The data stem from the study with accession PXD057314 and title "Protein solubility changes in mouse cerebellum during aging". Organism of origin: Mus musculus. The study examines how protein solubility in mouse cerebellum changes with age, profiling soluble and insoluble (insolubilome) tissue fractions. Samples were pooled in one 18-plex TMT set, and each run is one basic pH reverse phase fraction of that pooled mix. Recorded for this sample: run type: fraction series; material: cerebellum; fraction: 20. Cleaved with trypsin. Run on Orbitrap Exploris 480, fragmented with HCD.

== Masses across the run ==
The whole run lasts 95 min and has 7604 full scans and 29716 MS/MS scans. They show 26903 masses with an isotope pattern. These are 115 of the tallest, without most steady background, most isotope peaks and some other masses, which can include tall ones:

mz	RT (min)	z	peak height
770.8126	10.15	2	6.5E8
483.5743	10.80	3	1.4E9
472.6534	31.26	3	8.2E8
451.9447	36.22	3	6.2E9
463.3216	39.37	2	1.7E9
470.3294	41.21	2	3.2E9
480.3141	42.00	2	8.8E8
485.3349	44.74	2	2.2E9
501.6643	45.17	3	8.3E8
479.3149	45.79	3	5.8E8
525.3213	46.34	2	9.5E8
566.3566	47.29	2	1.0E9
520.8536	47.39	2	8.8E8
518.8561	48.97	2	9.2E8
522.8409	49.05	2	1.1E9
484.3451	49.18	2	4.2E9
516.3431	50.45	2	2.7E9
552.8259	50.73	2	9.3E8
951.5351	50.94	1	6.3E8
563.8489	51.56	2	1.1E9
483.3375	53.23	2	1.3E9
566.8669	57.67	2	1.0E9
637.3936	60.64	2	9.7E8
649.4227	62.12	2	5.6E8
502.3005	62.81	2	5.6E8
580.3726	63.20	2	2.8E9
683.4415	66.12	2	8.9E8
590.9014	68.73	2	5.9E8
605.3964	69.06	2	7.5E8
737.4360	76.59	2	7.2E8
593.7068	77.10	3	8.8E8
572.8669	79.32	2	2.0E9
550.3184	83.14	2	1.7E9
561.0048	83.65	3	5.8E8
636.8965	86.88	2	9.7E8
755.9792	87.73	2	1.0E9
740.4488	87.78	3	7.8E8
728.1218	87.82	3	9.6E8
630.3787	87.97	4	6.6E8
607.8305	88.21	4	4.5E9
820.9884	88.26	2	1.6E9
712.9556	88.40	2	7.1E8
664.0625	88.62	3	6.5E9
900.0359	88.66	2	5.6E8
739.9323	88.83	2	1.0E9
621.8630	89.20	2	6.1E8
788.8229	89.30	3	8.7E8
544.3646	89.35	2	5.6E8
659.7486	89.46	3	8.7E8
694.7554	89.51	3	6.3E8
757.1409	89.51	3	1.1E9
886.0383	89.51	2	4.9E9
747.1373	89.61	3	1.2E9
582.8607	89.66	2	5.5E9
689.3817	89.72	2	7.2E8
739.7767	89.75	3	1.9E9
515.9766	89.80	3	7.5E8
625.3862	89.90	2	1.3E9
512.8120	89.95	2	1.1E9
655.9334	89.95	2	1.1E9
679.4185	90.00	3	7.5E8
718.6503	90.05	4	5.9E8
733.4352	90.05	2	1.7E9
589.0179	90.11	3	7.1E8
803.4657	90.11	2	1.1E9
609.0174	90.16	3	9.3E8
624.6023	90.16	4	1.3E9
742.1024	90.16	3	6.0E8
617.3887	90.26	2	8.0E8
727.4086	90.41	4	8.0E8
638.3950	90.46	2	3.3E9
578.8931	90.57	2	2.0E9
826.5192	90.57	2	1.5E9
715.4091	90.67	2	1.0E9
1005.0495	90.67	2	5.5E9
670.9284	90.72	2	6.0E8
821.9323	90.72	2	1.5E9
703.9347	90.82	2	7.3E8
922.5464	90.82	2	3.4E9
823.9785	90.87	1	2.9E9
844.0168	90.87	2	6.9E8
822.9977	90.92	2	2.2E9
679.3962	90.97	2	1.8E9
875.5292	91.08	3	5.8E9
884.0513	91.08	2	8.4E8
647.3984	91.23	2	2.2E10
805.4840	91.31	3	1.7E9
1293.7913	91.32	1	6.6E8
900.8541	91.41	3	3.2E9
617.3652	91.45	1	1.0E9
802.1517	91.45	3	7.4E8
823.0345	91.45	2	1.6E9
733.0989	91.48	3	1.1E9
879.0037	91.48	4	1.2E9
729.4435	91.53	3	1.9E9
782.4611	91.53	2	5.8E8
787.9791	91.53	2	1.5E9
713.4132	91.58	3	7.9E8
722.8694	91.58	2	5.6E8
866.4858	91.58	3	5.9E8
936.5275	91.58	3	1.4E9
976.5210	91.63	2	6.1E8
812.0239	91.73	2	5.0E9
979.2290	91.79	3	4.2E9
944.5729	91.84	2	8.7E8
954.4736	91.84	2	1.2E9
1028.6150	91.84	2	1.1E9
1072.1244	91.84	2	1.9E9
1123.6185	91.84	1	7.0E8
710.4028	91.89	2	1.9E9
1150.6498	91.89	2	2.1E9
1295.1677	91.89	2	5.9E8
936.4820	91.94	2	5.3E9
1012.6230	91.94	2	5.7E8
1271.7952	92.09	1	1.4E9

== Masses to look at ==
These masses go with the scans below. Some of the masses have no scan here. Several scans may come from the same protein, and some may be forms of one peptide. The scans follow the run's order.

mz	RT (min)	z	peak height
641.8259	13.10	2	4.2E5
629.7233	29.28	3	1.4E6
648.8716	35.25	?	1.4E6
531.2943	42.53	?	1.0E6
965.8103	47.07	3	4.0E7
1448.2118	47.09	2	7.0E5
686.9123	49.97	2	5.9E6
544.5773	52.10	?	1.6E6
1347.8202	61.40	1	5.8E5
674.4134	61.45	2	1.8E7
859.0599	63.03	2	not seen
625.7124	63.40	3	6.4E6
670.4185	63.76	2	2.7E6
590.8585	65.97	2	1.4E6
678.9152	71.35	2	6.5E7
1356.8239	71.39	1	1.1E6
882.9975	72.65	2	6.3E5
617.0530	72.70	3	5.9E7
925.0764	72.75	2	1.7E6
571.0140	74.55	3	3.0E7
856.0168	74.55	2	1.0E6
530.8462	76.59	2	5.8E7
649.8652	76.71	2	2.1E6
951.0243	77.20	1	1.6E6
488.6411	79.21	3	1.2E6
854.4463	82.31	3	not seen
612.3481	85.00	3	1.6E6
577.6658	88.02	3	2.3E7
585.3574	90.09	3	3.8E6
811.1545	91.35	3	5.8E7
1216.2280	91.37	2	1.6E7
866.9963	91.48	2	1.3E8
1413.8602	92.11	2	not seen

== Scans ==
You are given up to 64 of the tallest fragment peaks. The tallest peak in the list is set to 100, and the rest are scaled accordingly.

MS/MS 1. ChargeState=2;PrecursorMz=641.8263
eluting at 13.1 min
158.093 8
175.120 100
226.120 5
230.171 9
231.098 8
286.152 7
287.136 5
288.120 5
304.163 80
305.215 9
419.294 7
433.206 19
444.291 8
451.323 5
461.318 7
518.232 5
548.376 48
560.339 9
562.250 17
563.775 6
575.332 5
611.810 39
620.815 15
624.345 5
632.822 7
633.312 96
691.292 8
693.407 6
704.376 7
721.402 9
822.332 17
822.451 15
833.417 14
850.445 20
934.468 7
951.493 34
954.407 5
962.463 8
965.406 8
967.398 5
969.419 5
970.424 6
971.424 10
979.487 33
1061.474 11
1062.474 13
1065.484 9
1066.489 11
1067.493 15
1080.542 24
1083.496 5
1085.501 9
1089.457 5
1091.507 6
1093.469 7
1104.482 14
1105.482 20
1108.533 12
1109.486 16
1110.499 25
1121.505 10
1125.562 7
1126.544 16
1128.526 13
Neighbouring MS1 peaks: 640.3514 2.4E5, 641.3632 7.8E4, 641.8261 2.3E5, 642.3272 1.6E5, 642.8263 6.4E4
Assignments: 175.120 [y1 +R], 304.163 [y2 +E], 433.206 [y3 +E], 562.250 [y4 +E], 691.292 [y5 +E], 822.332 [y6 +M], 461.318 [b1 +[TMTpro]-R], 721.402 [b3 +ME], 850.445 [b4 +E], 979.487 [b5 +E], 1108.533 [b6 +E], 158.093 [y1-NH3], 286.152 [y2-H2O], 287.136 [y2-NH3], 575.332 [b2-NH3], 704.376 [b3-NH3], 833.417 [b4-NH3], 962.463 [b5-NH3], 1091.507 [b6-NH3], 693.407 [a3], 822.451 [a4], 951.493 [a5], 1080.542 [a6], 632.822 [prec-H2O++], 633.312 [prec-NH3++], 305.215 [intact tag]
Suggested sequence: [TMTpro]-RMEEEER
Confidence: 0.99
Protein: Plectin (Plec, Q9QXS1)

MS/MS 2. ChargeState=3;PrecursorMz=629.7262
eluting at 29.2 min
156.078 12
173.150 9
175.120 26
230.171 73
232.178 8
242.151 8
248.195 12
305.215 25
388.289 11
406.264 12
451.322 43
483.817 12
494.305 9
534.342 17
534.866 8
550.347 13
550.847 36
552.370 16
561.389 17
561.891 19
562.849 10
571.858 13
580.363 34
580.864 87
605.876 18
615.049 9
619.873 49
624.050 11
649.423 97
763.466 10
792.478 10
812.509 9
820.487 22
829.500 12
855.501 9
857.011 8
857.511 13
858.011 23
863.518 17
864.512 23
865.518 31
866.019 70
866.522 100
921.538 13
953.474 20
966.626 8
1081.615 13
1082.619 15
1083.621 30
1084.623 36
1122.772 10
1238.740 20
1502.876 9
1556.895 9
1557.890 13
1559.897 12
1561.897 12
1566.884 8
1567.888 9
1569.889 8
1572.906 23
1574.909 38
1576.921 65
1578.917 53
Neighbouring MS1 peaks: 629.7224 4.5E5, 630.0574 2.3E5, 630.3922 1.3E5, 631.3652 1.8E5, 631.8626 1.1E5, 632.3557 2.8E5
Assignments: 451.322 [y1 +K[TMTpro]], 552.370 [y2 +T], 649.423 [y3 +P], 763.466 [y4 +N], 820.487 [y5 +G], 921.538 [y6 +T], 406.264 [b1 +[TMTpro]-T], 966.626 [b3 +K[TMTpro]Q], 483.817 [b3++], 534.342 [b4++ +T], 562.849 [b5++ +G], 1238.740 [b6 +N], 619.873 [b6++], 624.050 [prec-NH3+++], 305.215 [intact tag]
Suggested sequence: [TMTpro]-TK[TMTpro]QTGNPTK[TMTpro]
Confidence: 0.99
Protein: Prenylcysteine oxidase 1 (Pcyox1, Q9CQF9)

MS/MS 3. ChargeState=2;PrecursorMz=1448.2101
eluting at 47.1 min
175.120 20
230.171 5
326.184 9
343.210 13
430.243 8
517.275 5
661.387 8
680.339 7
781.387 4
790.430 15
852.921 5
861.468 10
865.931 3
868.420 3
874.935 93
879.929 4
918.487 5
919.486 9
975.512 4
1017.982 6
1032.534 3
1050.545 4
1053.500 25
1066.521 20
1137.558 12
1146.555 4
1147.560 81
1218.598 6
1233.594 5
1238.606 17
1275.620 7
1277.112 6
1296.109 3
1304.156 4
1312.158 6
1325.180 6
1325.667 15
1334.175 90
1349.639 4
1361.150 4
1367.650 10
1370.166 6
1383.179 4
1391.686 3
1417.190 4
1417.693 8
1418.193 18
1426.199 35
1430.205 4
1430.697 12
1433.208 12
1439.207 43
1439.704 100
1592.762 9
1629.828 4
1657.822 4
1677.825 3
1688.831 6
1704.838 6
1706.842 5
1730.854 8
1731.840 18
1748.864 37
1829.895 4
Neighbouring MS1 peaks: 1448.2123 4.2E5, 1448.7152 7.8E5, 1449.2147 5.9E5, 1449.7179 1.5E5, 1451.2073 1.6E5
Assignments: 175.120 [y1 +R], 343.210 [y3 +PA], 430.243 [y4 +S], 517.275 [y5 +S], 680.339 [y6 +Y], 781.387 [y7 +T], 868.420 [y8 +S], 1066.521 [y10 +PT], 1137.558 [y11 +A], 1238.606 [y12 +T], 1367.650 [y13 +E], 1677.825 [y16 +GPR], 1748.864 [y17 +A], 874.935 [y17++], 1017.982 [y21++], 1053.500 [y22++ +A], 1334.175 [y24++ +K[TMTpro]E], 1391.686 [y25++ +D], 661.387 [b3 +[Acetyl]-ADK[TMTpro]], 790.430 [b4 +E], 861.468 [b5 +A], 918.487 [b6 +G], 975.512 [b7 +G], 1032.534 [b8 +G], 1147.560 [b9 +D], 1218.598 [b10 +A], 1275.620 [b11 +G], 1657.822 [b14 +PRE], 879.929 [b15++ +T], 1829.895 [b16 +A], 1233.594 [b22++], 1277.112 [b23++ +S], 1361.150 [b25++ +PA], 326.184 [y3-NH3], 1349.639 [y13-H2O], 1730.854 [y17-H2O], 1731.840 [y17-NH3], 865.931 [y17-H2O++], 1325.180 [y24-H2O++], 1325.667 [y24-NH3++], 1383.179 [y25-NH3++], 1629.828 [a14], 1439.207 [prec-H2O++], 1439.704 [prec-NH3++]
Suggested sequence: [Acetyl]-ADK[TMTpro]EAGGGDAGPRETAPTSTYSSPAR
Confidence: 0.99
Protein: Heat shock 70 kDa protein 12A (Hspa12a, Q8K0U4)

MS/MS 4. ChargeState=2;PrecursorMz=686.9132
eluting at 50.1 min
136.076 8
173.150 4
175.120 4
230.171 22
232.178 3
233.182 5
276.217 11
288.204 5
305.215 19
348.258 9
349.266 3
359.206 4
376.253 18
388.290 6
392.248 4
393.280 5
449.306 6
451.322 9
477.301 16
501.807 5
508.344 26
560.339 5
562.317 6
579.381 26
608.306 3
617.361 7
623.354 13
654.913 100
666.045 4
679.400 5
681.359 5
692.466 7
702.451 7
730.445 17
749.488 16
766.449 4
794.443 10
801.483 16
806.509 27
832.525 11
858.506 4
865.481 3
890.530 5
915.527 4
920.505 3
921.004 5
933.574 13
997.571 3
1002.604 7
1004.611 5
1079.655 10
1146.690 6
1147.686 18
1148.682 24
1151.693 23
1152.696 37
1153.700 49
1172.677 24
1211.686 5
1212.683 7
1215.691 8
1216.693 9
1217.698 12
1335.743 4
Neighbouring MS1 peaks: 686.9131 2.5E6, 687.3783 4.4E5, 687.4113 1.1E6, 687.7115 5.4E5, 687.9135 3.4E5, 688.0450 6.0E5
Assignments: 451.322 [y1 +K[TMTpro]], 508.344 [y2 +G], 579.381 [y3 +A], 692.466 [y4 +L], 749.488 [y5 +G], 997.571 [y7 +TM[Oxidation]], 376.253 [b1 +[TMTpro]-A], 477.301 [b2 +T], 681.359 [b4 +M[Oxidation]G], 794.443 [b5 +L], 865.481 [b6 +A], 832.525 [y6-CH4SO], 933.574 [y7-CH4SO], 560.339 [b3-CH4SO], 617.361 [b4-CH4SO], 730.445 [b5-CH4SO], 801.483 [b6-CH4SO], 858.506 [b7-CH4SO], 348.258 [a1], 449.306 [a2], 766.449 [a5], 654.913 [prec-CH4SO++], 305.215 [intact tag]
Suggested sequence: [TMTpro]-ATM[Oxidation]GLAGK[TMTpro]
Confidence: 0.99
Protein: Alpha-1,3/1,6-mannosyltransferase ALG2 (Alg2, Q9DBE8)

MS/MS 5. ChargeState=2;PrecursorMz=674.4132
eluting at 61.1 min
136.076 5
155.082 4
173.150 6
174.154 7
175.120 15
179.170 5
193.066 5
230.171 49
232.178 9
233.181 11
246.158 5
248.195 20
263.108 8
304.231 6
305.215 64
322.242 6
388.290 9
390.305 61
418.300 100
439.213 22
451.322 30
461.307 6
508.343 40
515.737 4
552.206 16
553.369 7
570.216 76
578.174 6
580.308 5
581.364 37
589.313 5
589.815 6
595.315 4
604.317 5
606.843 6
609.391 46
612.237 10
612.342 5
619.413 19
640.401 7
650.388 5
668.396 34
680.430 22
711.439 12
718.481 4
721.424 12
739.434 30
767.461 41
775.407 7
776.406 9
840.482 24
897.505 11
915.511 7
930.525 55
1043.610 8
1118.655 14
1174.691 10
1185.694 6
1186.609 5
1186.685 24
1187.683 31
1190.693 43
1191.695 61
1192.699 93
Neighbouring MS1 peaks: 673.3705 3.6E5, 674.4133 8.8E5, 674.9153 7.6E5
Assignments: 451.322 [y1 +K[TMTpro]], 609.391 [y3 +SA], 680.430 [y4 +A], 767.461 [y5 +S], 930.525 [y6 +Y], 418.300 [b1 +[TMTpro]-I], 581.364 [b2 +Y], 668.396 [b3 +S], 739.434 [b4 +A], 897.505 [b6 +SA], 650.388 [b3-H2O], 721.424 [b4-H2O], 390.305 [a1], 553.369 [a2], 640.401 [a3], 711.439 [a4], 136.076 [Y immonium], 305.215 [intact tag]
Suggested sequence: [TMTpro]-IYSASAK[TMTpro]
Confidence: 0.95
Protein: Olfr780 protein (Or6c68, B9EHT3)

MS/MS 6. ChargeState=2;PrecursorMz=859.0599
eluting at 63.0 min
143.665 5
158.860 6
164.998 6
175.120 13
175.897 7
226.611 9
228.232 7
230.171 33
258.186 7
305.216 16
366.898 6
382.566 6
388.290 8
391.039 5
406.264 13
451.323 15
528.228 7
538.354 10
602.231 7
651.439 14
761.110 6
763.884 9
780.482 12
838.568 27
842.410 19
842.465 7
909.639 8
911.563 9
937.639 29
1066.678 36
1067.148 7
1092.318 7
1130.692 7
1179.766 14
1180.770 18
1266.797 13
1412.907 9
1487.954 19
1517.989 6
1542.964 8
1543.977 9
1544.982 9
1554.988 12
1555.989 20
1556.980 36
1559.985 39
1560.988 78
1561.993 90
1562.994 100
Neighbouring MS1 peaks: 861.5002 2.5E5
Assignments: 451.323 [y1 +K[TMTpro]], 538.354 [y2 +S], 651.439 [y3 +I], 780.482 [y4 +E], 406.264 [b1 +[TMTpro]-T], 838.568 [b2 +K[TMTpro]], 937.639 [b3 +V], 1066.678 [b4 +E], 1179.766 [b5 +I], 1266.797 [b6 +S], 909.639 [a3], 305.216 [intact tag], 1180.770 [b5 isotope]
Suggested sequence: [TMTpro]-TK[TMTpro]VEISK[TMTpro]
Confidence: 0.99
Protein: Bifunctional glutamate/proline--tRNA ligase (Eprs1, Q8CGC7)

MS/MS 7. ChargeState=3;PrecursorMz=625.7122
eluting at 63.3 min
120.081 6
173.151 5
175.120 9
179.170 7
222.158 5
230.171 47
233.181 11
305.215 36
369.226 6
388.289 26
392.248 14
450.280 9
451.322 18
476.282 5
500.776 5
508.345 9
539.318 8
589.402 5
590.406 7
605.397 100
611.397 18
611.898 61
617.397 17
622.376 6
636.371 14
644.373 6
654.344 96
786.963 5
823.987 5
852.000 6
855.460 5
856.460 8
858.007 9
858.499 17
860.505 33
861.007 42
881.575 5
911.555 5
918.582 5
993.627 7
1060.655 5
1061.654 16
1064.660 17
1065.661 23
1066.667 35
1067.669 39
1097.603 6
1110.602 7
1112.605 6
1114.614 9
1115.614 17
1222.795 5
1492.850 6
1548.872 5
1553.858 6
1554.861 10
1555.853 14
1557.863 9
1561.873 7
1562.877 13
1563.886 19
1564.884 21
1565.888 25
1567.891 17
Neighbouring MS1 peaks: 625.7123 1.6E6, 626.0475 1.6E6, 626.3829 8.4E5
Assignments: 451.322 [y1 +K[TMTpro]], 508.345 [y2 +G], 605.397 [y3 +P], 611.397 [y6++ +PSK[TMTpro]], 392.248 [b1 +[TMTpro]-S], 539.318 [b2 +F], 654.344 [b3 +D], 617.397 [internal PSK[TMTpro]], 120.081 [F immonium], 305.215 [intact tag]
Suggested sequence: [TMTpro]-SFDPSK[TMTpro]PGK[TMTpro]
Confidence: 0.99
Protein: Serum paraoxonase/arylesterase 1 (Pon1, P52430)

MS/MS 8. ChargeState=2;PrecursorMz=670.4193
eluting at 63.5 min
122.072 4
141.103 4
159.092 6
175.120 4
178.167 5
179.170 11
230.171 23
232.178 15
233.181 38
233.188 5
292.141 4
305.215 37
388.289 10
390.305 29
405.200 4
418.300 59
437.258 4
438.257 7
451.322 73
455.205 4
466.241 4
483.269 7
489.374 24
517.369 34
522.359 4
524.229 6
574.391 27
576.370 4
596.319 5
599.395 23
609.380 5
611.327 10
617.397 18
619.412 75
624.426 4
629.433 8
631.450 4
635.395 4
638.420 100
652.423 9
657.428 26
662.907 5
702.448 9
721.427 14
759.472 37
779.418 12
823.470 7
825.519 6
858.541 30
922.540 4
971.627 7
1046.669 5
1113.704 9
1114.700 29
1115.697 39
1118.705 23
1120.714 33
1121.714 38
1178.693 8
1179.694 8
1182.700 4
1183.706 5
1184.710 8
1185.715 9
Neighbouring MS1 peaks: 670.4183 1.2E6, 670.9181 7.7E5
Assignments: 451.322 [y1 +K[TMTpro]], 522.359 [y2 +A], 619.412 [y3 +P], 823.470 [y5 +GM[Oxidation]], 922.540 [y6 +V], 418.300 [b1 +[TMTpro]-L], 517.369 [b2 +V], 574.391 [b3 +G], 721.427 [b4 +M[Oxidation]], 702.448 [y4-CH4SO], 759.472 [y5-CH4SO], 858.541 [y6-CH4SO], 657.428 [b4-CH4SO], 825.519 [b6-CH4SO], 390.305 [a1], 489.374 [a2], 638.420 [prec-CH4SO++], 305.215 [intact tag]
Suggested sequence: [TMTpro]-LVGM[Oxidation]PAK[TMTpro]
Confidence: 0.99
Protein: Stress-70 protein, mitochondrial (Hspa9, P38647)

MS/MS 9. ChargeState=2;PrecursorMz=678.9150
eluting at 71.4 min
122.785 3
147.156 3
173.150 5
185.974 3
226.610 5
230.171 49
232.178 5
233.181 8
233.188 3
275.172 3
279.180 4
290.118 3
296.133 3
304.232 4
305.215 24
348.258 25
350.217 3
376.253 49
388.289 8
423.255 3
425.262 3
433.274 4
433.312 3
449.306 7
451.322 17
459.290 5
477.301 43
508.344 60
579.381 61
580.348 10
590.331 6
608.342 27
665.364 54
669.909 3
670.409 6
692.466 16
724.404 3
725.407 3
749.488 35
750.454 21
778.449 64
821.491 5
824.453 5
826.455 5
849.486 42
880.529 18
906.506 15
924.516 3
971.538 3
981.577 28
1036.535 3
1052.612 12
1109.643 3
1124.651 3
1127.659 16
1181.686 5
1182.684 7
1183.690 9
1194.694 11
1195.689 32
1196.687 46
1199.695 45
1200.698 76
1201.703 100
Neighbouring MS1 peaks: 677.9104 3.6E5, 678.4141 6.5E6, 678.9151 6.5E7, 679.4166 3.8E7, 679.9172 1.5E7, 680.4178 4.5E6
Relative to scan 4, the neutral mass is about 16.00 Da lighter. Shared peaks include scan 4's b1, b2, y1, y2, y3, y4 and y5. Moved by the same mass: that scan's b4 to 665.364, b5 to 778.449, b6 to 849.486, y7 to 981.577.
Assignments: 451.322 [y1 +K[TMTpro]], 508.344 [y2 +G], 579.381 [y3 +A], 692.466 [y4 +L], 749.488 [y5 +G], 880.529 [y6 +M], 981.577 [y7 +T], 376.253 [b1 +[TMTpro]-A], 477.301 [b2 +T], 608.342 [b3 +M], 665.364 [b4 +G], 778.449 [b5 +L], 849.486 [b6 +A], 906.506 [b7 +G], 433.312 [y1-H2O], 459.290 [b2-H2O], 590.331 [b3-H2O], 348.258 [a1], 449.306 [a2], 580.348 [a3], 750.454 [a5], 821.491 [a6], 669.909 [prec-H2O++], 290.118 [internal TMG], 305.215 [intact tag]
Suggested sequence: [TMTpro]-ATMGLAGK[TMTpro]
Confidence: 0.99
Protein: Alpha-1,3/1,6-mannosyltransferase ALG2 (Alg2, Q9DBE8)

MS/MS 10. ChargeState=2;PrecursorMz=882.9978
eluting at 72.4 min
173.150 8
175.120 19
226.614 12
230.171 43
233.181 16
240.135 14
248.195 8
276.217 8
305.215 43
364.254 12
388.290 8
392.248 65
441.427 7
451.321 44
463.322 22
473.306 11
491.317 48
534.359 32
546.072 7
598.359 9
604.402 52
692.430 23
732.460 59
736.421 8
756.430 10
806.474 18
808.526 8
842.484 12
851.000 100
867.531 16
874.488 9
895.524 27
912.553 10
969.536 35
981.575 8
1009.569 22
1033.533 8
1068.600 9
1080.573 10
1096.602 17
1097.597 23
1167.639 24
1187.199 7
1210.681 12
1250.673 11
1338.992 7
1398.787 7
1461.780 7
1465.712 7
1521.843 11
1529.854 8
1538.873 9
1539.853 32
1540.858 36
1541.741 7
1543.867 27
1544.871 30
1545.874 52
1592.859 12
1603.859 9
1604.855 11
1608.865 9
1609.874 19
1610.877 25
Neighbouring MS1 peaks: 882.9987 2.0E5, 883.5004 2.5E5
Assignments: 451.321 [y1 +K[TMTpro]], 598.359 [y2 +M[Oxidation]], 756.430 [y4 +SA], 1033.533 [y6 +YN], 392.248 [b1 +[TMTpro]-S], 491.317 [b2 +V], 604.402 [b3 +L], 732.460 [b4 +Q], 895.524 [b5 +Y], 1009.569 [b6 +N], 1096.602 [b7 +S], 1167.639 [b8 +A], 534.359 [y2-CH4SO], 692.430 [y4-CH4SO], 806.474 [y5-CH4SO], 969.536 [y6-CH4SO], 1097.597 [y7-CH4SO], 1210.681 [y8-CH4SO], 473.306 [b2-H2O], 1250.673 [b9-CH4SO], 364.254 [a1], 463.322 [a2], 867.531 [a5], 981.575 [a6], 1068.600 [a7], 851.000 [prec-CH4SO++], 874.488 [prec-NH3++], 305.215 [intact tag]
Suggested sequence: [TMTpro]-SVLQYNSAM[Oxidation]K[TMTpro]
Confidence: 0.99
Protein: Phosphatidylinositol 4-kinase alpha (Pi4ka, E9Q3L2)

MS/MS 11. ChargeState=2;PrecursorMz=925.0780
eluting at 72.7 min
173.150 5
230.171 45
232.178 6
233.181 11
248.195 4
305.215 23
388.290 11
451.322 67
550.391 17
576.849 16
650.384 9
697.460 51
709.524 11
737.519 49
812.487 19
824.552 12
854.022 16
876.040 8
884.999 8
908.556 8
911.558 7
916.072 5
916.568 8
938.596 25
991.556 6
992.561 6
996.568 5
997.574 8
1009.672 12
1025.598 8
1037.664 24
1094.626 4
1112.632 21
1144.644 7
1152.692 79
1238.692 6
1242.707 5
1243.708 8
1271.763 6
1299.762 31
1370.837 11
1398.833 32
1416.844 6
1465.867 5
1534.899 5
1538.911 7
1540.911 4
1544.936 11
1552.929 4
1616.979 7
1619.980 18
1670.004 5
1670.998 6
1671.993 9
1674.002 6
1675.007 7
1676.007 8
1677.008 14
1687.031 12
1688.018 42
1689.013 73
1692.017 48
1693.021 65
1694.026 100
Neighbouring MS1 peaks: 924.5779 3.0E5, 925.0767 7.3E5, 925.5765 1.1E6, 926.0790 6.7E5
Assignments: 451.322 [y1 +K[TMTpro]], 550.391 [y2 +V], 697.460 [y3 +F], 812.487 [y4 +D], 911.558 [y5 +V], 1025.598 [y6 +N], 1112.632 [y7 +S], 737.519 [b1 +[TMTpro]-K[TMTpro]], 824.552 [b2 +S], 938.596 [b3 +N], 1037.664 [b4 +V], 1152.692 [b5 +D], 576.849 [b5++], 1299.762 [b6 +F], 650.384 [b6++], 1398.833 [b7 +V], 1094.626 [y7-H2O], 709.524 [a1], 1009.672 [a4], 1271.763 [a6], 1370.837 [a7], 916.072 [prec-H2O++], 916.568 [prec-NH3++], 305.215 [intact tag]
Suggested sequence: [TMTpro]-K[TMTpro]SNVDFVK[TMTpro]
Confidence: 0.99
Protein: Heat shock 70 kDa protein 12A (Hspa12a, Q8K0U4)

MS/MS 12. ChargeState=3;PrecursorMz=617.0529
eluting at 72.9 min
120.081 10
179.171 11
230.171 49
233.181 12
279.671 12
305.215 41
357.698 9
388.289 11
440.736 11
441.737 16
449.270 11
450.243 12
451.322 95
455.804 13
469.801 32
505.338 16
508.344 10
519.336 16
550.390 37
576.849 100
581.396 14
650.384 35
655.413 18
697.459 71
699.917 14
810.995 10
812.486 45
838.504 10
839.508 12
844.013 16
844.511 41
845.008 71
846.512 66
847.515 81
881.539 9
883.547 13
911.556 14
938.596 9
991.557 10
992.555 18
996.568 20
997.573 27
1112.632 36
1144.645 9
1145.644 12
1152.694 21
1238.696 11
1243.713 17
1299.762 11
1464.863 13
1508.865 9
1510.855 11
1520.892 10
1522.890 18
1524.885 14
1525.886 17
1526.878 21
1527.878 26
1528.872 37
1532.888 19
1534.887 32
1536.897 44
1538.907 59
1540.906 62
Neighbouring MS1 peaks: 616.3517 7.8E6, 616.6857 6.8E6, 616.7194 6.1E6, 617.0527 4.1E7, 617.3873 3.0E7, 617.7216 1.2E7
Same neutral mass as scan 11, in a different charge state and at about the same time. Recurring here: that scan's b6, b6++, y1, y2, y3, y4, y5 and y7.
Assignments: 451.322 [y1 +K[TMTpro]], 550.390 [y2 +V], 697.459 [y3 +F], 812.486 [y4 +D], 911.556 [y5 +V], 1112.632 [y7 +SN], 938.596 [b3 +[TMTpro]-K[TMTpro]SN], 469.801 [b3++], 519.336 [b4++ +V], 1152.694 [b5 +D], 576.849 [b5++], 1299.762 [b6 +F], 650.384 [b6++], 699.917 [b7++ +V], 120.081 [F immonium], 305.215 [intact tag]
Suggested sequence: [TMTpro]-K[TMTpro]SNVDFVK[TMTpro]
Confidence: 0.99
Protein: Heat shock 70 kDa protein 12A (Hspa12a, Q8K0U4)

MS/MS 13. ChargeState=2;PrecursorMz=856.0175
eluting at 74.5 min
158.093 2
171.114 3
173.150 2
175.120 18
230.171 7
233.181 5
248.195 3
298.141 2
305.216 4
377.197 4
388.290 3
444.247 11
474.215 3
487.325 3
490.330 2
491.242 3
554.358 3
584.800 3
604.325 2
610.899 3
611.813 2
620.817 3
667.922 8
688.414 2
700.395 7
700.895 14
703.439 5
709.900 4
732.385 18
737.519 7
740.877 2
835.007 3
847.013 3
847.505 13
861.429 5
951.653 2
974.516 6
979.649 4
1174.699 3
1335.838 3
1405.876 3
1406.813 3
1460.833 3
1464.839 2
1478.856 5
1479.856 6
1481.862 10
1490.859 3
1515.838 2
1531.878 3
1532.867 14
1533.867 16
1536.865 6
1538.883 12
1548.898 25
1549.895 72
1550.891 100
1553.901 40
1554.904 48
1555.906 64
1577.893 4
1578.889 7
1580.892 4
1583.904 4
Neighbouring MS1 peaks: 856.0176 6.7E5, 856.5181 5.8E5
Assignments: 175.120 [y1 +R], 377.197 [y3 +AM], 491.242 [y4 +N], 604.325 [y5 +L], 732.385 [y6 +Q], 861.429 [y7 +E], 974.516 [y8 +L], 737.519 [b1 +[TMTpro]-K[TMTpro]], 979.649 [b3 +LE], 554.358 [b4++ +Q], 610.899 [b5++ +L], 667.922 [b6++ +N], 1405.876 [b7 +A], 703.439 [b7++], 158.093 [y1-NH3], 474.215 [y4-NH3], 951.653 [a3], 847.013 [prec-H2O++], 847.505 [prec-NH3++], 305.216 [intact tag]
Suggested sequence: [TMTpro]-K[TMTpro]LEQLNAMR
Confidence: 0.99
Protein: Protein unc-13 homolog A (Unc13a, Q4KUS2)

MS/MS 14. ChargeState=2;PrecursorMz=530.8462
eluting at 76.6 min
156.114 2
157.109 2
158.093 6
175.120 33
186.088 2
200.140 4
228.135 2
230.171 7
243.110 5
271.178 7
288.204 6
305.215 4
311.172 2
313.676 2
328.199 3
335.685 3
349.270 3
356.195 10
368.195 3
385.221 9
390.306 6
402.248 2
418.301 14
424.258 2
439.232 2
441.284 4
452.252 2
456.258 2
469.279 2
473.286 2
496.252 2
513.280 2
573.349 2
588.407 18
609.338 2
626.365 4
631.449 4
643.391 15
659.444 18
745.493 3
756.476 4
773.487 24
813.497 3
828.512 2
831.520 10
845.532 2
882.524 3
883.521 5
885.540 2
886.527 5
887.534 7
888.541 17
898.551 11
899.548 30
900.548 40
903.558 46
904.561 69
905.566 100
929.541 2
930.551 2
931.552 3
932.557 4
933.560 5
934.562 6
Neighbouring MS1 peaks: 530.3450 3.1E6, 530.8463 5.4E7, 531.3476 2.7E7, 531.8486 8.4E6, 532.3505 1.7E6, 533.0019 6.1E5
Assignments: 175.120 [y1 +R], 288.204 [y2 +I], 402.248 [y3 +N], 473.286 [y4 +A], 643.391 [y6 +LG], 418.301 [b1 +[TMTpro]-L], 588.407 [b3 +LG], 659.444 [b4 +A], 773.487 [b5 +N], 157.109 [y1-H2O], 158.093 [y1-NH3], 271.178 [y2-NH3], 385.221 [y3-NH3], 456.258 [y4-NH3], 513.280 [y5-NH3], 626.365 [y6-NH3], 390.306 [a1], 631.449 [a4], 745.493 [a5], 243.110 [internal GAN], 356.195 [internal LGAN], 305.215 [intact tag]
Suggested sequence: [TMTpro]-LLGANIR
Confidence: 0.45
Other possibilities: [TMTpro]-ILGANIR, probability 0.30
Mass alone cannot separate the I and L versions.
Protein: Bifunctional glutamate/proline--tRNA ligase (Eprs1, Q8CGC7) (or a close relative), if the peptide is right

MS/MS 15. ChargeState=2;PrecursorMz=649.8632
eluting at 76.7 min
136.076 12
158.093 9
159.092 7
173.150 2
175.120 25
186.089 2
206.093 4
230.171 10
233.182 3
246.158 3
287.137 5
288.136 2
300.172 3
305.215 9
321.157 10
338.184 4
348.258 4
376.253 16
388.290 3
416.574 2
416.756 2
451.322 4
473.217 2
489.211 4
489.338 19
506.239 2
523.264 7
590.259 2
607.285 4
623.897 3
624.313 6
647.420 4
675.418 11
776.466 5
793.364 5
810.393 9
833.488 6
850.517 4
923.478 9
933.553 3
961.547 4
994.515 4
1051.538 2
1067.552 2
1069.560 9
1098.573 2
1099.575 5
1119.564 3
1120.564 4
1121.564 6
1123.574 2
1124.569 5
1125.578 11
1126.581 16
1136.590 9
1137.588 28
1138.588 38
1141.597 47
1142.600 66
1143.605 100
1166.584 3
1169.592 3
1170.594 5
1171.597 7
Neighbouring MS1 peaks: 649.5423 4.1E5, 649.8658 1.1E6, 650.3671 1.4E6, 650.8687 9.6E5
Assignments: 175.120 [y1 +R], 338.184 [y2 +Y], 523.264 [y4 +GQ], 624.313 [y5 +T], 810.393 [y6 +W], 923.478 [y7 +L], 376.253 [b1 +[TMTpro]-A], 489.338 [b2 +L], 675.418 [b3 +W], 776.466 [b4 +T], 833.488 [b5 +G], 961.547 [b6 +Q], 158.093 [y1-NH3], 321.157 [y2-NH3], 506.239 [y4-NH3], 607.285 [y5-NH3], 793.364 [y6-NH3], 348.258 [a1], 647.420 [a3], 933.553 [a6], 287.137 [internal TGQ], 473.217 [internal WTGQ], 136.076 [Y immonium], 159.092 [W immonium], 305.215 [intact tag]
Suggested sequence: [TMTpro]-ALWTGQYR
Confidence: 0.99
Protein: Ubiquitin carboxyl-terminal hydrolase 8 (Usp8, Q80U87)

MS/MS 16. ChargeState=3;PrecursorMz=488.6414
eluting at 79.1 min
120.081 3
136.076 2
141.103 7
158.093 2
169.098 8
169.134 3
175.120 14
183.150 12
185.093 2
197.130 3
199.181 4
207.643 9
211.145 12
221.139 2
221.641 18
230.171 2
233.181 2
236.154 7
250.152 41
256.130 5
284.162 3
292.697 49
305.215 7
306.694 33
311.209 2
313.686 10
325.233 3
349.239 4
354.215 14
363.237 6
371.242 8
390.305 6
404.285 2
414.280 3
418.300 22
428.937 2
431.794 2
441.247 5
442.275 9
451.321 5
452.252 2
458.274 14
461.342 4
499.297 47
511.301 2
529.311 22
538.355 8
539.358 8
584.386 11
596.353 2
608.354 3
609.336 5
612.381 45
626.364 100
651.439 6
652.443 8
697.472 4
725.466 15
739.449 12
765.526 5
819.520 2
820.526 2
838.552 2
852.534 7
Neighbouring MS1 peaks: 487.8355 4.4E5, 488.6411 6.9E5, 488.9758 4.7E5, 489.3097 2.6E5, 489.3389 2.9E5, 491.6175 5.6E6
Assignments: 175.120 [y1 +R], 371.242 [y3 +PV], 458.274 [y4 +S], 529.311 [y5 +A], 626.364 [y6 +P], 313.686 [y6++], 739.449 [y7 +L], 852.534 [y8 +L], 442.275 [b1 +[TMTpro]-H], 221.641 [b1++], 499.297 [b2 +G], 250.152 [b2++], 612.381 [b3 +L], 306.694 [b3++], 725.466 [b4 +L], 363.237 [b4++], 838.552 [b5 +L], 158.093 [y1-NH3], 354.215 [y3-NH3], 441.247 [y4-NH3], 511.301 [y5-H2O], 608.354 [y6-H2O], 609.336 [y6-NH3], 414.280 [a1], 584.386 [a3], 697.472 [a4], 141.103 [internal PA-CO], 169.098 [internal PA], 169.134 [internal PV-CO], 183.150 [internal LP-CO], 185.093 [internal SP], 197.130 [internal PV], 211.145 [internal LP], 256.130 [internal PAS], 284.162 [internal SPV], 452.252 [internal PASPV], 305.215 [intact tag]
Suggested sequence: [TMTpro]-HGLLLPASPVR
Confidence: 0.99
Protein: P2R1A-PPP2R2A-interacting phosphatase regulator 1 (Pabir1, Q9DB52)

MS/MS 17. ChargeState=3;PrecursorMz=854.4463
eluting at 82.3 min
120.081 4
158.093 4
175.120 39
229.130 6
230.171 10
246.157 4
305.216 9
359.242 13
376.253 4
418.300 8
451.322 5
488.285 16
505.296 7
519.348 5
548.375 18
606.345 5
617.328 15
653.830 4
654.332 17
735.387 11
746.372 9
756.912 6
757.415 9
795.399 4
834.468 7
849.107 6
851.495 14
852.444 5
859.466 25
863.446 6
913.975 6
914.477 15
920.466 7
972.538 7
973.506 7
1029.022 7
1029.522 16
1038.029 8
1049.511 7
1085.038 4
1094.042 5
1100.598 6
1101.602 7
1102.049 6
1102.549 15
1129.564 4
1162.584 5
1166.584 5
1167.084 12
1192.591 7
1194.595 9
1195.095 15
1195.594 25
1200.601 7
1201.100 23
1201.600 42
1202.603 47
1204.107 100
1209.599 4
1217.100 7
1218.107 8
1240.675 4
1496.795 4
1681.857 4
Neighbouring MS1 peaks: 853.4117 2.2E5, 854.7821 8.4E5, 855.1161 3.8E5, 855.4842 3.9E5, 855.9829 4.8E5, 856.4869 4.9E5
Assignments: 175.120 [y1 +R], 246.157 [y2 +A], 359.242 [y3 +L], 488.285 [y4 +E], 617.328 [y5 +E], 746.372 [y6 +E], 972.538 [y8 +LL], 1100.598 [y9 +Q], 756.912 [y12++ +QQR], 913.975 [y15++ +QGE], 1029.022 [y17++ +TE], 376.253 [b1 +[TMTpro]-A], 505.296 [b2 +E], 606.345 [b3 +T], 735.387 [b4 +E], 863.446 [b5 +Q], 920.466 [b6 +G], 1049.511 [b7 +E], 795.399 [b11++], 1102.049 [b16++], 158.093 [y1-NH3], 229.130 [y2-NH3], 1681.857 [y14-NH3], 1085.038 [y18-NH3++], 305.216 [intact tag], 757.415 [y12++ isotope], 1101.602 [y9 isotope], 1102.549 [b16++ isotope]
Suggested sequence: [TMTpro]-AETEQGEQQRQLLEEELAR
Confidence: 0.99
Protein: Plectin (Plec, Q9QXS1)

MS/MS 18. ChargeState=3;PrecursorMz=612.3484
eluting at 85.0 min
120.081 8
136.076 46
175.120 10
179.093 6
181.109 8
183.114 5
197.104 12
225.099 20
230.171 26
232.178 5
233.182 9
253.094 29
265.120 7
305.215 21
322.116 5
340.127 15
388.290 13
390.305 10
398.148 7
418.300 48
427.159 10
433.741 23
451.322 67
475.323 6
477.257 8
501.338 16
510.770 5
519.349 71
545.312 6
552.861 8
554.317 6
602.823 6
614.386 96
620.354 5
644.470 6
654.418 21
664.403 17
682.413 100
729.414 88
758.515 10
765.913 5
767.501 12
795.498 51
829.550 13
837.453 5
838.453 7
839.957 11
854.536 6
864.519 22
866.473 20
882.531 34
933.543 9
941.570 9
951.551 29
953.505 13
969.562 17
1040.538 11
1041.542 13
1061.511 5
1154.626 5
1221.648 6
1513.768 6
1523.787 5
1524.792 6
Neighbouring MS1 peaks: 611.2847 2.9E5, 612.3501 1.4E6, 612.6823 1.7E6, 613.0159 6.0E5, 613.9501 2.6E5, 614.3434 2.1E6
Assignments: 451.322 [y1 +K[TMTpro]], 614.386 [y2 +Y], 729.414 [y3 +D], 866.473 [y4 +H], 433.741 [y4++], 953.505 [y5 +S], 477.257 [y5++], 1040.538 [y6 +S], 418.300 [b1 +[TMTpro]-L], 519.349 [b2 +T], 682.413 [b3 +Y], 795.498 [b4 +L], 882.531 [b5 +S], 969.562 [b6 +S], 1221.648 [b8 +HD], 501.338 [b2-H2O], 664.403 [b3-H2O], 864.519 [b5-H2O], 951.551 [b6-H2O], 390.305 [a1], 654.418 [a3], 767.501 [a4], 854.536 [a5], 941.570 [a6], 197.104 [internal SH-CO], 225.099 [internal SH], 253.094 [internal HD], 265.120 [internal TY], 322.116 [internal SHD-H2O], 340.127 [internal SHD], 427.159 [internal SSHD], 136.076 [Y immonium], 305.215 [intact tag], 1041.542 [y6 isotope]
Suggested sequence: [TMTpro]-LTYLSSHDYK[TMTpro]
Confidence: 0.99
Protein: Target of rapamycin complex 2 subunit MAPKAP1 (Mapkap1, Q8BKH7)

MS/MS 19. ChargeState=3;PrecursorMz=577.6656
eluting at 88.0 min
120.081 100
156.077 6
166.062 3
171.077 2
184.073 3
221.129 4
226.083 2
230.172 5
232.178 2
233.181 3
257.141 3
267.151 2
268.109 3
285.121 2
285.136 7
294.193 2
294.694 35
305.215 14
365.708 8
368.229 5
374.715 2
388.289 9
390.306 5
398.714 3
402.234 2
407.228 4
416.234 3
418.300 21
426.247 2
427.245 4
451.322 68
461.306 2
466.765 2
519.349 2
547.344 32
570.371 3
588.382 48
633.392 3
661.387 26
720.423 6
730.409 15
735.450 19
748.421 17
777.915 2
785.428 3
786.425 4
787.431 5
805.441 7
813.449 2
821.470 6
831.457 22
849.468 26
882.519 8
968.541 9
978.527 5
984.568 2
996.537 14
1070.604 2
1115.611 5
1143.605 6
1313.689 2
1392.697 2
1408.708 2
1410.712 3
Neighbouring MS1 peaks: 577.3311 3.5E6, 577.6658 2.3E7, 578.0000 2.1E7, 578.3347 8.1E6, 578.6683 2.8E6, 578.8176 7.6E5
Assignments: 451.322 [y1 +K[TMTpro]], 588.382 [y2 +H], 294.694 [y2++], 735.450 [y3 +F], 368.229 [y3++], 882.519 [y4 +F], 1070.604 [y6 +ST], 1313.689 [y8 +EN], 418.300 [b1 +[TMTpro]-L], 547.344 [b2 +E], 661.387 [b3 +N], 748.421 [b4 +S], 849.468 [b5 +T], 996.537 [b6 +F], 1143.605 [b7 +F], 570.371 [y2-H2O], 730.409 [b4-H2O], 831.457 [b5-H2O], 978.527 [b6-H2O], 390.306 [a1], 519.349 [a2], 633.392 [a3], 720.423 [a4], 821.470 [a5], 968.541 [a6], 1115.611 [a7], 257.141 [internal FH-CO], 285.136 [internal FH], 120.081 [F immonium], 305.215 [intact tag]
Suggested sequence: [TMTpro]-LENSTFFHK[TMTpro]
Confidence: 0.99
Protein: Voltage-dependent P/Q-type calcium channel subunit alpha-1A (Cacna1a, P97445)

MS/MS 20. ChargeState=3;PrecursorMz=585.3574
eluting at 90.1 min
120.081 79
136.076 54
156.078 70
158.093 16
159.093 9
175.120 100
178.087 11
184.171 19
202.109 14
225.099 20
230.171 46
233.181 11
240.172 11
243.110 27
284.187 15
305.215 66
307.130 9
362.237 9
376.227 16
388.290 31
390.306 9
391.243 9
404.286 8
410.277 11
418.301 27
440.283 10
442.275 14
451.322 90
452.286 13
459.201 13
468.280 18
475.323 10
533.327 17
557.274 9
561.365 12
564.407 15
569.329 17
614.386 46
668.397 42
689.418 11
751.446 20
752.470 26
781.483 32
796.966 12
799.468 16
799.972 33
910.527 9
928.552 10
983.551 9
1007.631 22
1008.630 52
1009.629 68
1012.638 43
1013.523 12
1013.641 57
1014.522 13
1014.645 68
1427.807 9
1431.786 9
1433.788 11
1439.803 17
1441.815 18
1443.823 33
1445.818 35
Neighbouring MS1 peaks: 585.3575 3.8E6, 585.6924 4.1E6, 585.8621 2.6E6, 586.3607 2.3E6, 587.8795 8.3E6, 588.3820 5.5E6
Assignments: 175.120 [y1 +R], 533.327 [y6++], 362.237 [b1 +[TMTpro]-G], 475.323 [b2 +L], 689.418 [b4 +VD], 561.365 [b5++ +K[TMTpro]], 158.093 [y1-NH3], 305.215 [intact tag]
Suggested sequence: [TMTpro]-GLVDK[TMTpro]IMVDR
Confidence: 0.90
Protein: Plectin (Plec, Q9QXS1)

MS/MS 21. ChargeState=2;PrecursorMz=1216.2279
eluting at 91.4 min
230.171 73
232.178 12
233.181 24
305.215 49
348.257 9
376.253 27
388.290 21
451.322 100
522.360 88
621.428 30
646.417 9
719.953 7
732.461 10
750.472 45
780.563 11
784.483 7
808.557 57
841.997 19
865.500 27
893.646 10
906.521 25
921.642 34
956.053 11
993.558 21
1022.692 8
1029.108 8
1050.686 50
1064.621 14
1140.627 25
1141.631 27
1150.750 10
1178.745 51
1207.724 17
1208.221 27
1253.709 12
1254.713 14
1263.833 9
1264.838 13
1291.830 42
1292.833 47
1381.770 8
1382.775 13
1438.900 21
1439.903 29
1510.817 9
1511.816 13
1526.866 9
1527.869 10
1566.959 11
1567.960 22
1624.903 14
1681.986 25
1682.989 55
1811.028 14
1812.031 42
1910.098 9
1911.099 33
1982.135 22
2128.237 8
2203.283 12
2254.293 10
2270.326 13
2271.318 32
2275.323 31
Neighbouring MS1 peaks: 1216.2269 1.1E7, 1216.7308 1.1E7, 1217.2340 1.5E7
Assignments: 451.322 [y1 +K[TMTpro]], 522.360 [y2 +A], 621.428 [y3 +V], 750.472 [y4 +E], 865.500 [y5 +D], 993.558 [y6 +Q], 1140.627 [y7 +F], 1253.709 [y8 +L], 1381.770 [y9 +Q], 1510.817 [y10 +E], 376.253 [b1 +[TMTpro]-A], 808.557 [b2 +K[TMTpro]], 921.642 [b3 +L], 1050.686 [b4 +E], 1178.745 [b5 +Q], 1291.830 [b6 +L], 646.417 [b6++], 1438.900 [b7 +F], 719.953 [b7++], 1566.959 [b8 +Q], 1681.986 [b9 +D], 1811.028 [b10 +E], 1910.098 [b11 +V], 732.461 [y4-H2O], 348.257 [a1], 780.563 [a2], 893.646 [a3], 1022.692 [a4], 1150.750 [a5], 1263.833 [a6], 1207.724 [prec-NH3++], 305.215 [intact tag], 1141.631 [y7 isotope], 1208.221 [prec-NH3++ isotope], 1254.713 [y8 isotope], 1264.838 [a6 isotope], 1292.833 [b6 isotope], 1382.775 [y9 isotope], 1439.903 [b7 isotope], 1511.816 [y10 isotope]
Suggested sequence: [TMTpro]-AK[TMTpro]LEQLFQDEVAK[TMTpro]
Confidence: 0.99
Protein: Plectin (Plec, Q9QXS1)

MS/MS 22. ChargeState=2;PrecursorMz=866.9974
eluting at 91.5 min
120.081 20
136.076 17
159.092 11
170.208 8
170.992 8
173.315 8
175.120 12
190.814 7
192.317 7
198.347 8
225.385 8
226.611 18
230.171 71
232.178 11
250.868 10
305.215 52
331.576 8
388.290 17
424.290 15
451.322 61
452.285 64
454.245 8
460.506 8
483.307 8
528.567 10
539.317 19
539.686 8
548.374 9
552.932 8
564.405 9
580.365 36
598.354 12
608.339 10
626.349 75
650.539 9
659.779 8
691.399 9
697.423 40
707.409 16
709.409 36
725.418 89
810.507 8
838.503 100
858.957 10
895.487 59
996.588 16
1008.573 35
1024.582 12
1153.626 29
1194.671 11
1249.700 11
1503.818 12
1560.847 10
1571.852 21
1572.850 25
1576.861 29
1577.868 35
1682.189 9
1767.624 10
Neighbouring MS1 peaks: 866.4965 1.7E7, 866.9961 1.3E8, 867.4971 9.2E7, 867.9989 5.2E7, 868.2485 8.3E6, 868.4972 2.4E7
Assignments: 451.322 [y1 +K[TMTpro]], 580.365 [y2 +E], 709.409 [y3 +E], 895.487 [y4 +W], 1008.573 [y5 +L], 1194.671 [y7 +SV], 452.285 [b1 +[TMTpro]-F], 539.317 [b2 +S], 626.349 [b3 +S], 725.418 [b4 +V], 838.503 [b5 +L], 1024.582 [b6 +W], 1153.626 [b7 +E], 691.399 [y3-H2O], 608.339 [b3-H2O], 707.409 [b4-H2O], 424.290 [a1], 598.354 [a3], 697.423 [a4], 810.507 [a5], 996.588 [a6], 120.081 [F immonium], 159.092 [W immonium], 305.215 [intact tag]
Suggested sequence: [TMTpro]-FSSVLWEEK[TMTpro]
Confidence: 0.99
Protein: Dehydrogenase/reductase SDR family member 4 (Dhrs4, Q99LB2)

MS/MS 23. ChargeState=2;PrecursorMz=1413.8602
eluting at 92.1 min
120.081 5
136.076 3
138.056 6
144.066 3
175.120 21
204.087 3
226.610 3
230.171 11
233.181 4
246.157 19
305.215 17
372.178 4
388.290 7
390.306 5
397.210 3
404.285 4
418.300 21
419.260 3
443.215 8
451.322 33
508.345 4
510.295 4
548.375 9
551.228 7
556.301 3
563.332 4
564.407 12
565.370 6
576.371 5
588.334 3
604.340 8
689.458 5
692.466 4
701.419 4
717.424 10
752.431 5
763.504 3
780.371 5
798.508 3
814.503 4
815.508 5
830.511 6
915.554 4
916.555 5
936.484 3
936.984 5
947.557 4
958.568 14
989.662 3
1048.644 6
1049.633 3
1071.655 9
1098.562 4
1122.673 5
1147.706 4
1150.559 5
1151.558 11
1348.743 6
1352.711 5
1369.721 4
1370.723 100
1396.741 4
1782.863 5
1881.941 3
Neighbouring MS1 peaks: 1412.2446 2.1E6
Assignments: 451.322 [y1 +K[TMTpro]], 564.407 [y2 +I], 692.466 [y3 +Q], 763.504 [y4 +A], 1048.644 [y7 +GDI], 1147.706 [y8 +V], 419.260 [b1 +[TMTpro]-N], 604.340 [b3 +GQ], 717.424 [b4 +L], 830.511 [b5 +I], 958.568 [b6 +Q], 1071.655 [b7 +L], 397.210 [internal PVAE], 510.295 [internal PVAEI], 305.215 [intact tag]
Suggested sequence: [TMTpro]-NGQLIQLPVAEIVVGDIAQIK[TMTpro]
Confidence: 0.99
Protein: Plasma membrane calcium-transporting ATPase 4 (Atp2b4, Q6Q477)

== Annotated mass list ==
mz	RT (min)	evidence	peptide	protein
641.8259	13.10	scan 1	[TMTpro]-RMEEEER	Plec
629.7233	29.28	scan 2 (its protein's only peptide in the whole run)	[TMTpro]-TK[TMTpro]QTGNPTK[TMTpro]	Pcyox1 (rests on one peptide)
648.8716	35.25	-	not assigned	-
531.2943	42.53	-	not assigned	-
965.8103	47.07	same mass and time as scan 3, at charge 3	[Acetyl]-ADK[TMTpro]EAGGGDAGPRETAPTSTYSSPAR	Hspa12a
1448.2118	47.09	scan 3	[Acetyl]-ADK[TMTpro]EAGGGDAGPRETAPTSTYSSPAR	Hspa12a
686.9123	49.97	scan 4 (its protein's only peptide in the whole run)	[TMTpro]-ATM[Oxidation]GLAGK[TMTpro]	Alg2 (rests on one peptide)
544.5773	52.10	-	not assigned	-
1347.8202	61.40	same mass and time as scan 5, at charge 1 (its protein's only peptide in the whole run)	[TMTpro]-IYSASAK[TMTpro]	Or6c68 (rests on one peptide)
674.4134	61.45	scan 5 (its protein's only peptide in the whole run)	[TMTpro]-IYSASAK[TMTpro]	Or6c68 (rests on one peptide)
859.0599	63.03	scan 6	[TMTpro]-TK[TMTpro]VEISK[TMTpro]	Eprs1
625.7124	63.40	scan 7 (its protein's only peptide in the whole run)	[TMTpro]-SFDPSK[TMTpro]PGK[TMTpro]	Pon1 (rests on one peptide)
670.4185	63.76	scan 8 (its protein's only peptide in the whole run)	[TMTpro]-LVGM[Oxidation]PAK[TMTpro]	Hspa9 (rests on one peptide)
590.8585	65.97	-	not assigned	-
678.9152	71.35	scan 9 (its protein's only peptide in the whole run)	[TMTpro]-ATMGLAGK[TMTpro]	Alg2 (rests on one peptide)
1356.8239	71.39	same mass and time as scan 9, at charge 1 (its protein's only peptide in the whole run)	[TMTpro]-ATMGLAGK[TMTpro]	Alg2 (rests on one peptide)
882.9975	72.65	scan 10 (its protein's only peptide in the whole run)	[TMTpro]-SVLQYNSAM[Oxidation]K[TMTpro]	Pi4ka (rests on one peptide)
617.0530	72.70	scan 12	[TMTpro]-K[TMTpro]SNVDFVK[TMTpro]	Hspa12a
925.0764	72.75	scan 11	[TMTpro]-K[TMTpro]SNVDFVK[TMTpro]	Hspa12a
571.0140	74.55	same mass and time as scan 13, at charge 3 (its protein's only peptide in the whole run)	[TMTpro]-K[TMTpro]LEQLNAMR	Unc13a (rests on one peptide)
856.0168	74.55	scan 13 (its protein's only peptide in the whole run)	[TMTpro]-K[TMTpro]LEQLNAMR	Unc13a (rests on one peptide)
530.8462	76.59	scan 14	[TMTpro]-LLGANIR (only a guess)	Eprs1 (or a close relative), if the peptide is right
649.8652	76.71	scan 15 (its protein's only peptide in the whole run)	[TMTpro]-ALWTGQYR	Usp8 (rests on one peptide)
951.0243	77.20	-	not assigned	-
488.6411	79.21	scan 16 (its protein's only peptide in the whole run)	[TMTpro]-HGLLLPASPVR	Pabir1 (rests on one peptide)
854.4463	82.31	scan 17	[TMTpro]-AETEQGEQQRQLLEEELAR	Plec
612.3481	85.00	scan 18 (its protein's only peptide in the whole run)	[TMTpro]-LTYLSSHDYK[TMTpro]	Mapkap1 (rests on one peptide)
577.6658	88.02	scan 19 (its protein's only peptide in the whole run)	[TMTpro]-LENSTFFHK[TMTpro]	Cacna1a (rests on one peptide)
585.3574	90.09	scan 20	[TMTpro]-GLVDK[TMTpro]IMVDR	Plec
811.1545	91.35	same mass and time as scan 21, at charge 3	[TMTpro]-AK[TMTpro]LEQLFQDEVAK[TMTpro]	Plec
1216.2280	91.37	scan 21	[TMTpro]-AK[TMTpro]LEQLFQDEVAK[TMTpro]	Plec
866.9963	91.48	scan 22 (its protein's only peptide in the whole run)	[TMTpro]-FSSVLWEEK[TMTpro]	Dhrs4 (rests on one peptide)
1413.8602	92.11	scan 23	[TMTpro]-NGQLIQLPVAEIVVGDIAQIK[TMTpro]	Atp2b4

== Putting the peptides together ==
- Scans 1, 17, 20 and 21: 4 peptides of Plectin (Plec, Q9QXS1). These scans cover residues 1488-1494, 1865-1883, 2659-2671 and 4483-4492 of its 4691 residues.
- Scans 3, 11 and 12: 2 peptides of Heat shock 70 kDa protein 12A (Hspa12a, Q8K0U4). These scans cover residues 2-27 and 427-434 of its 675 residues.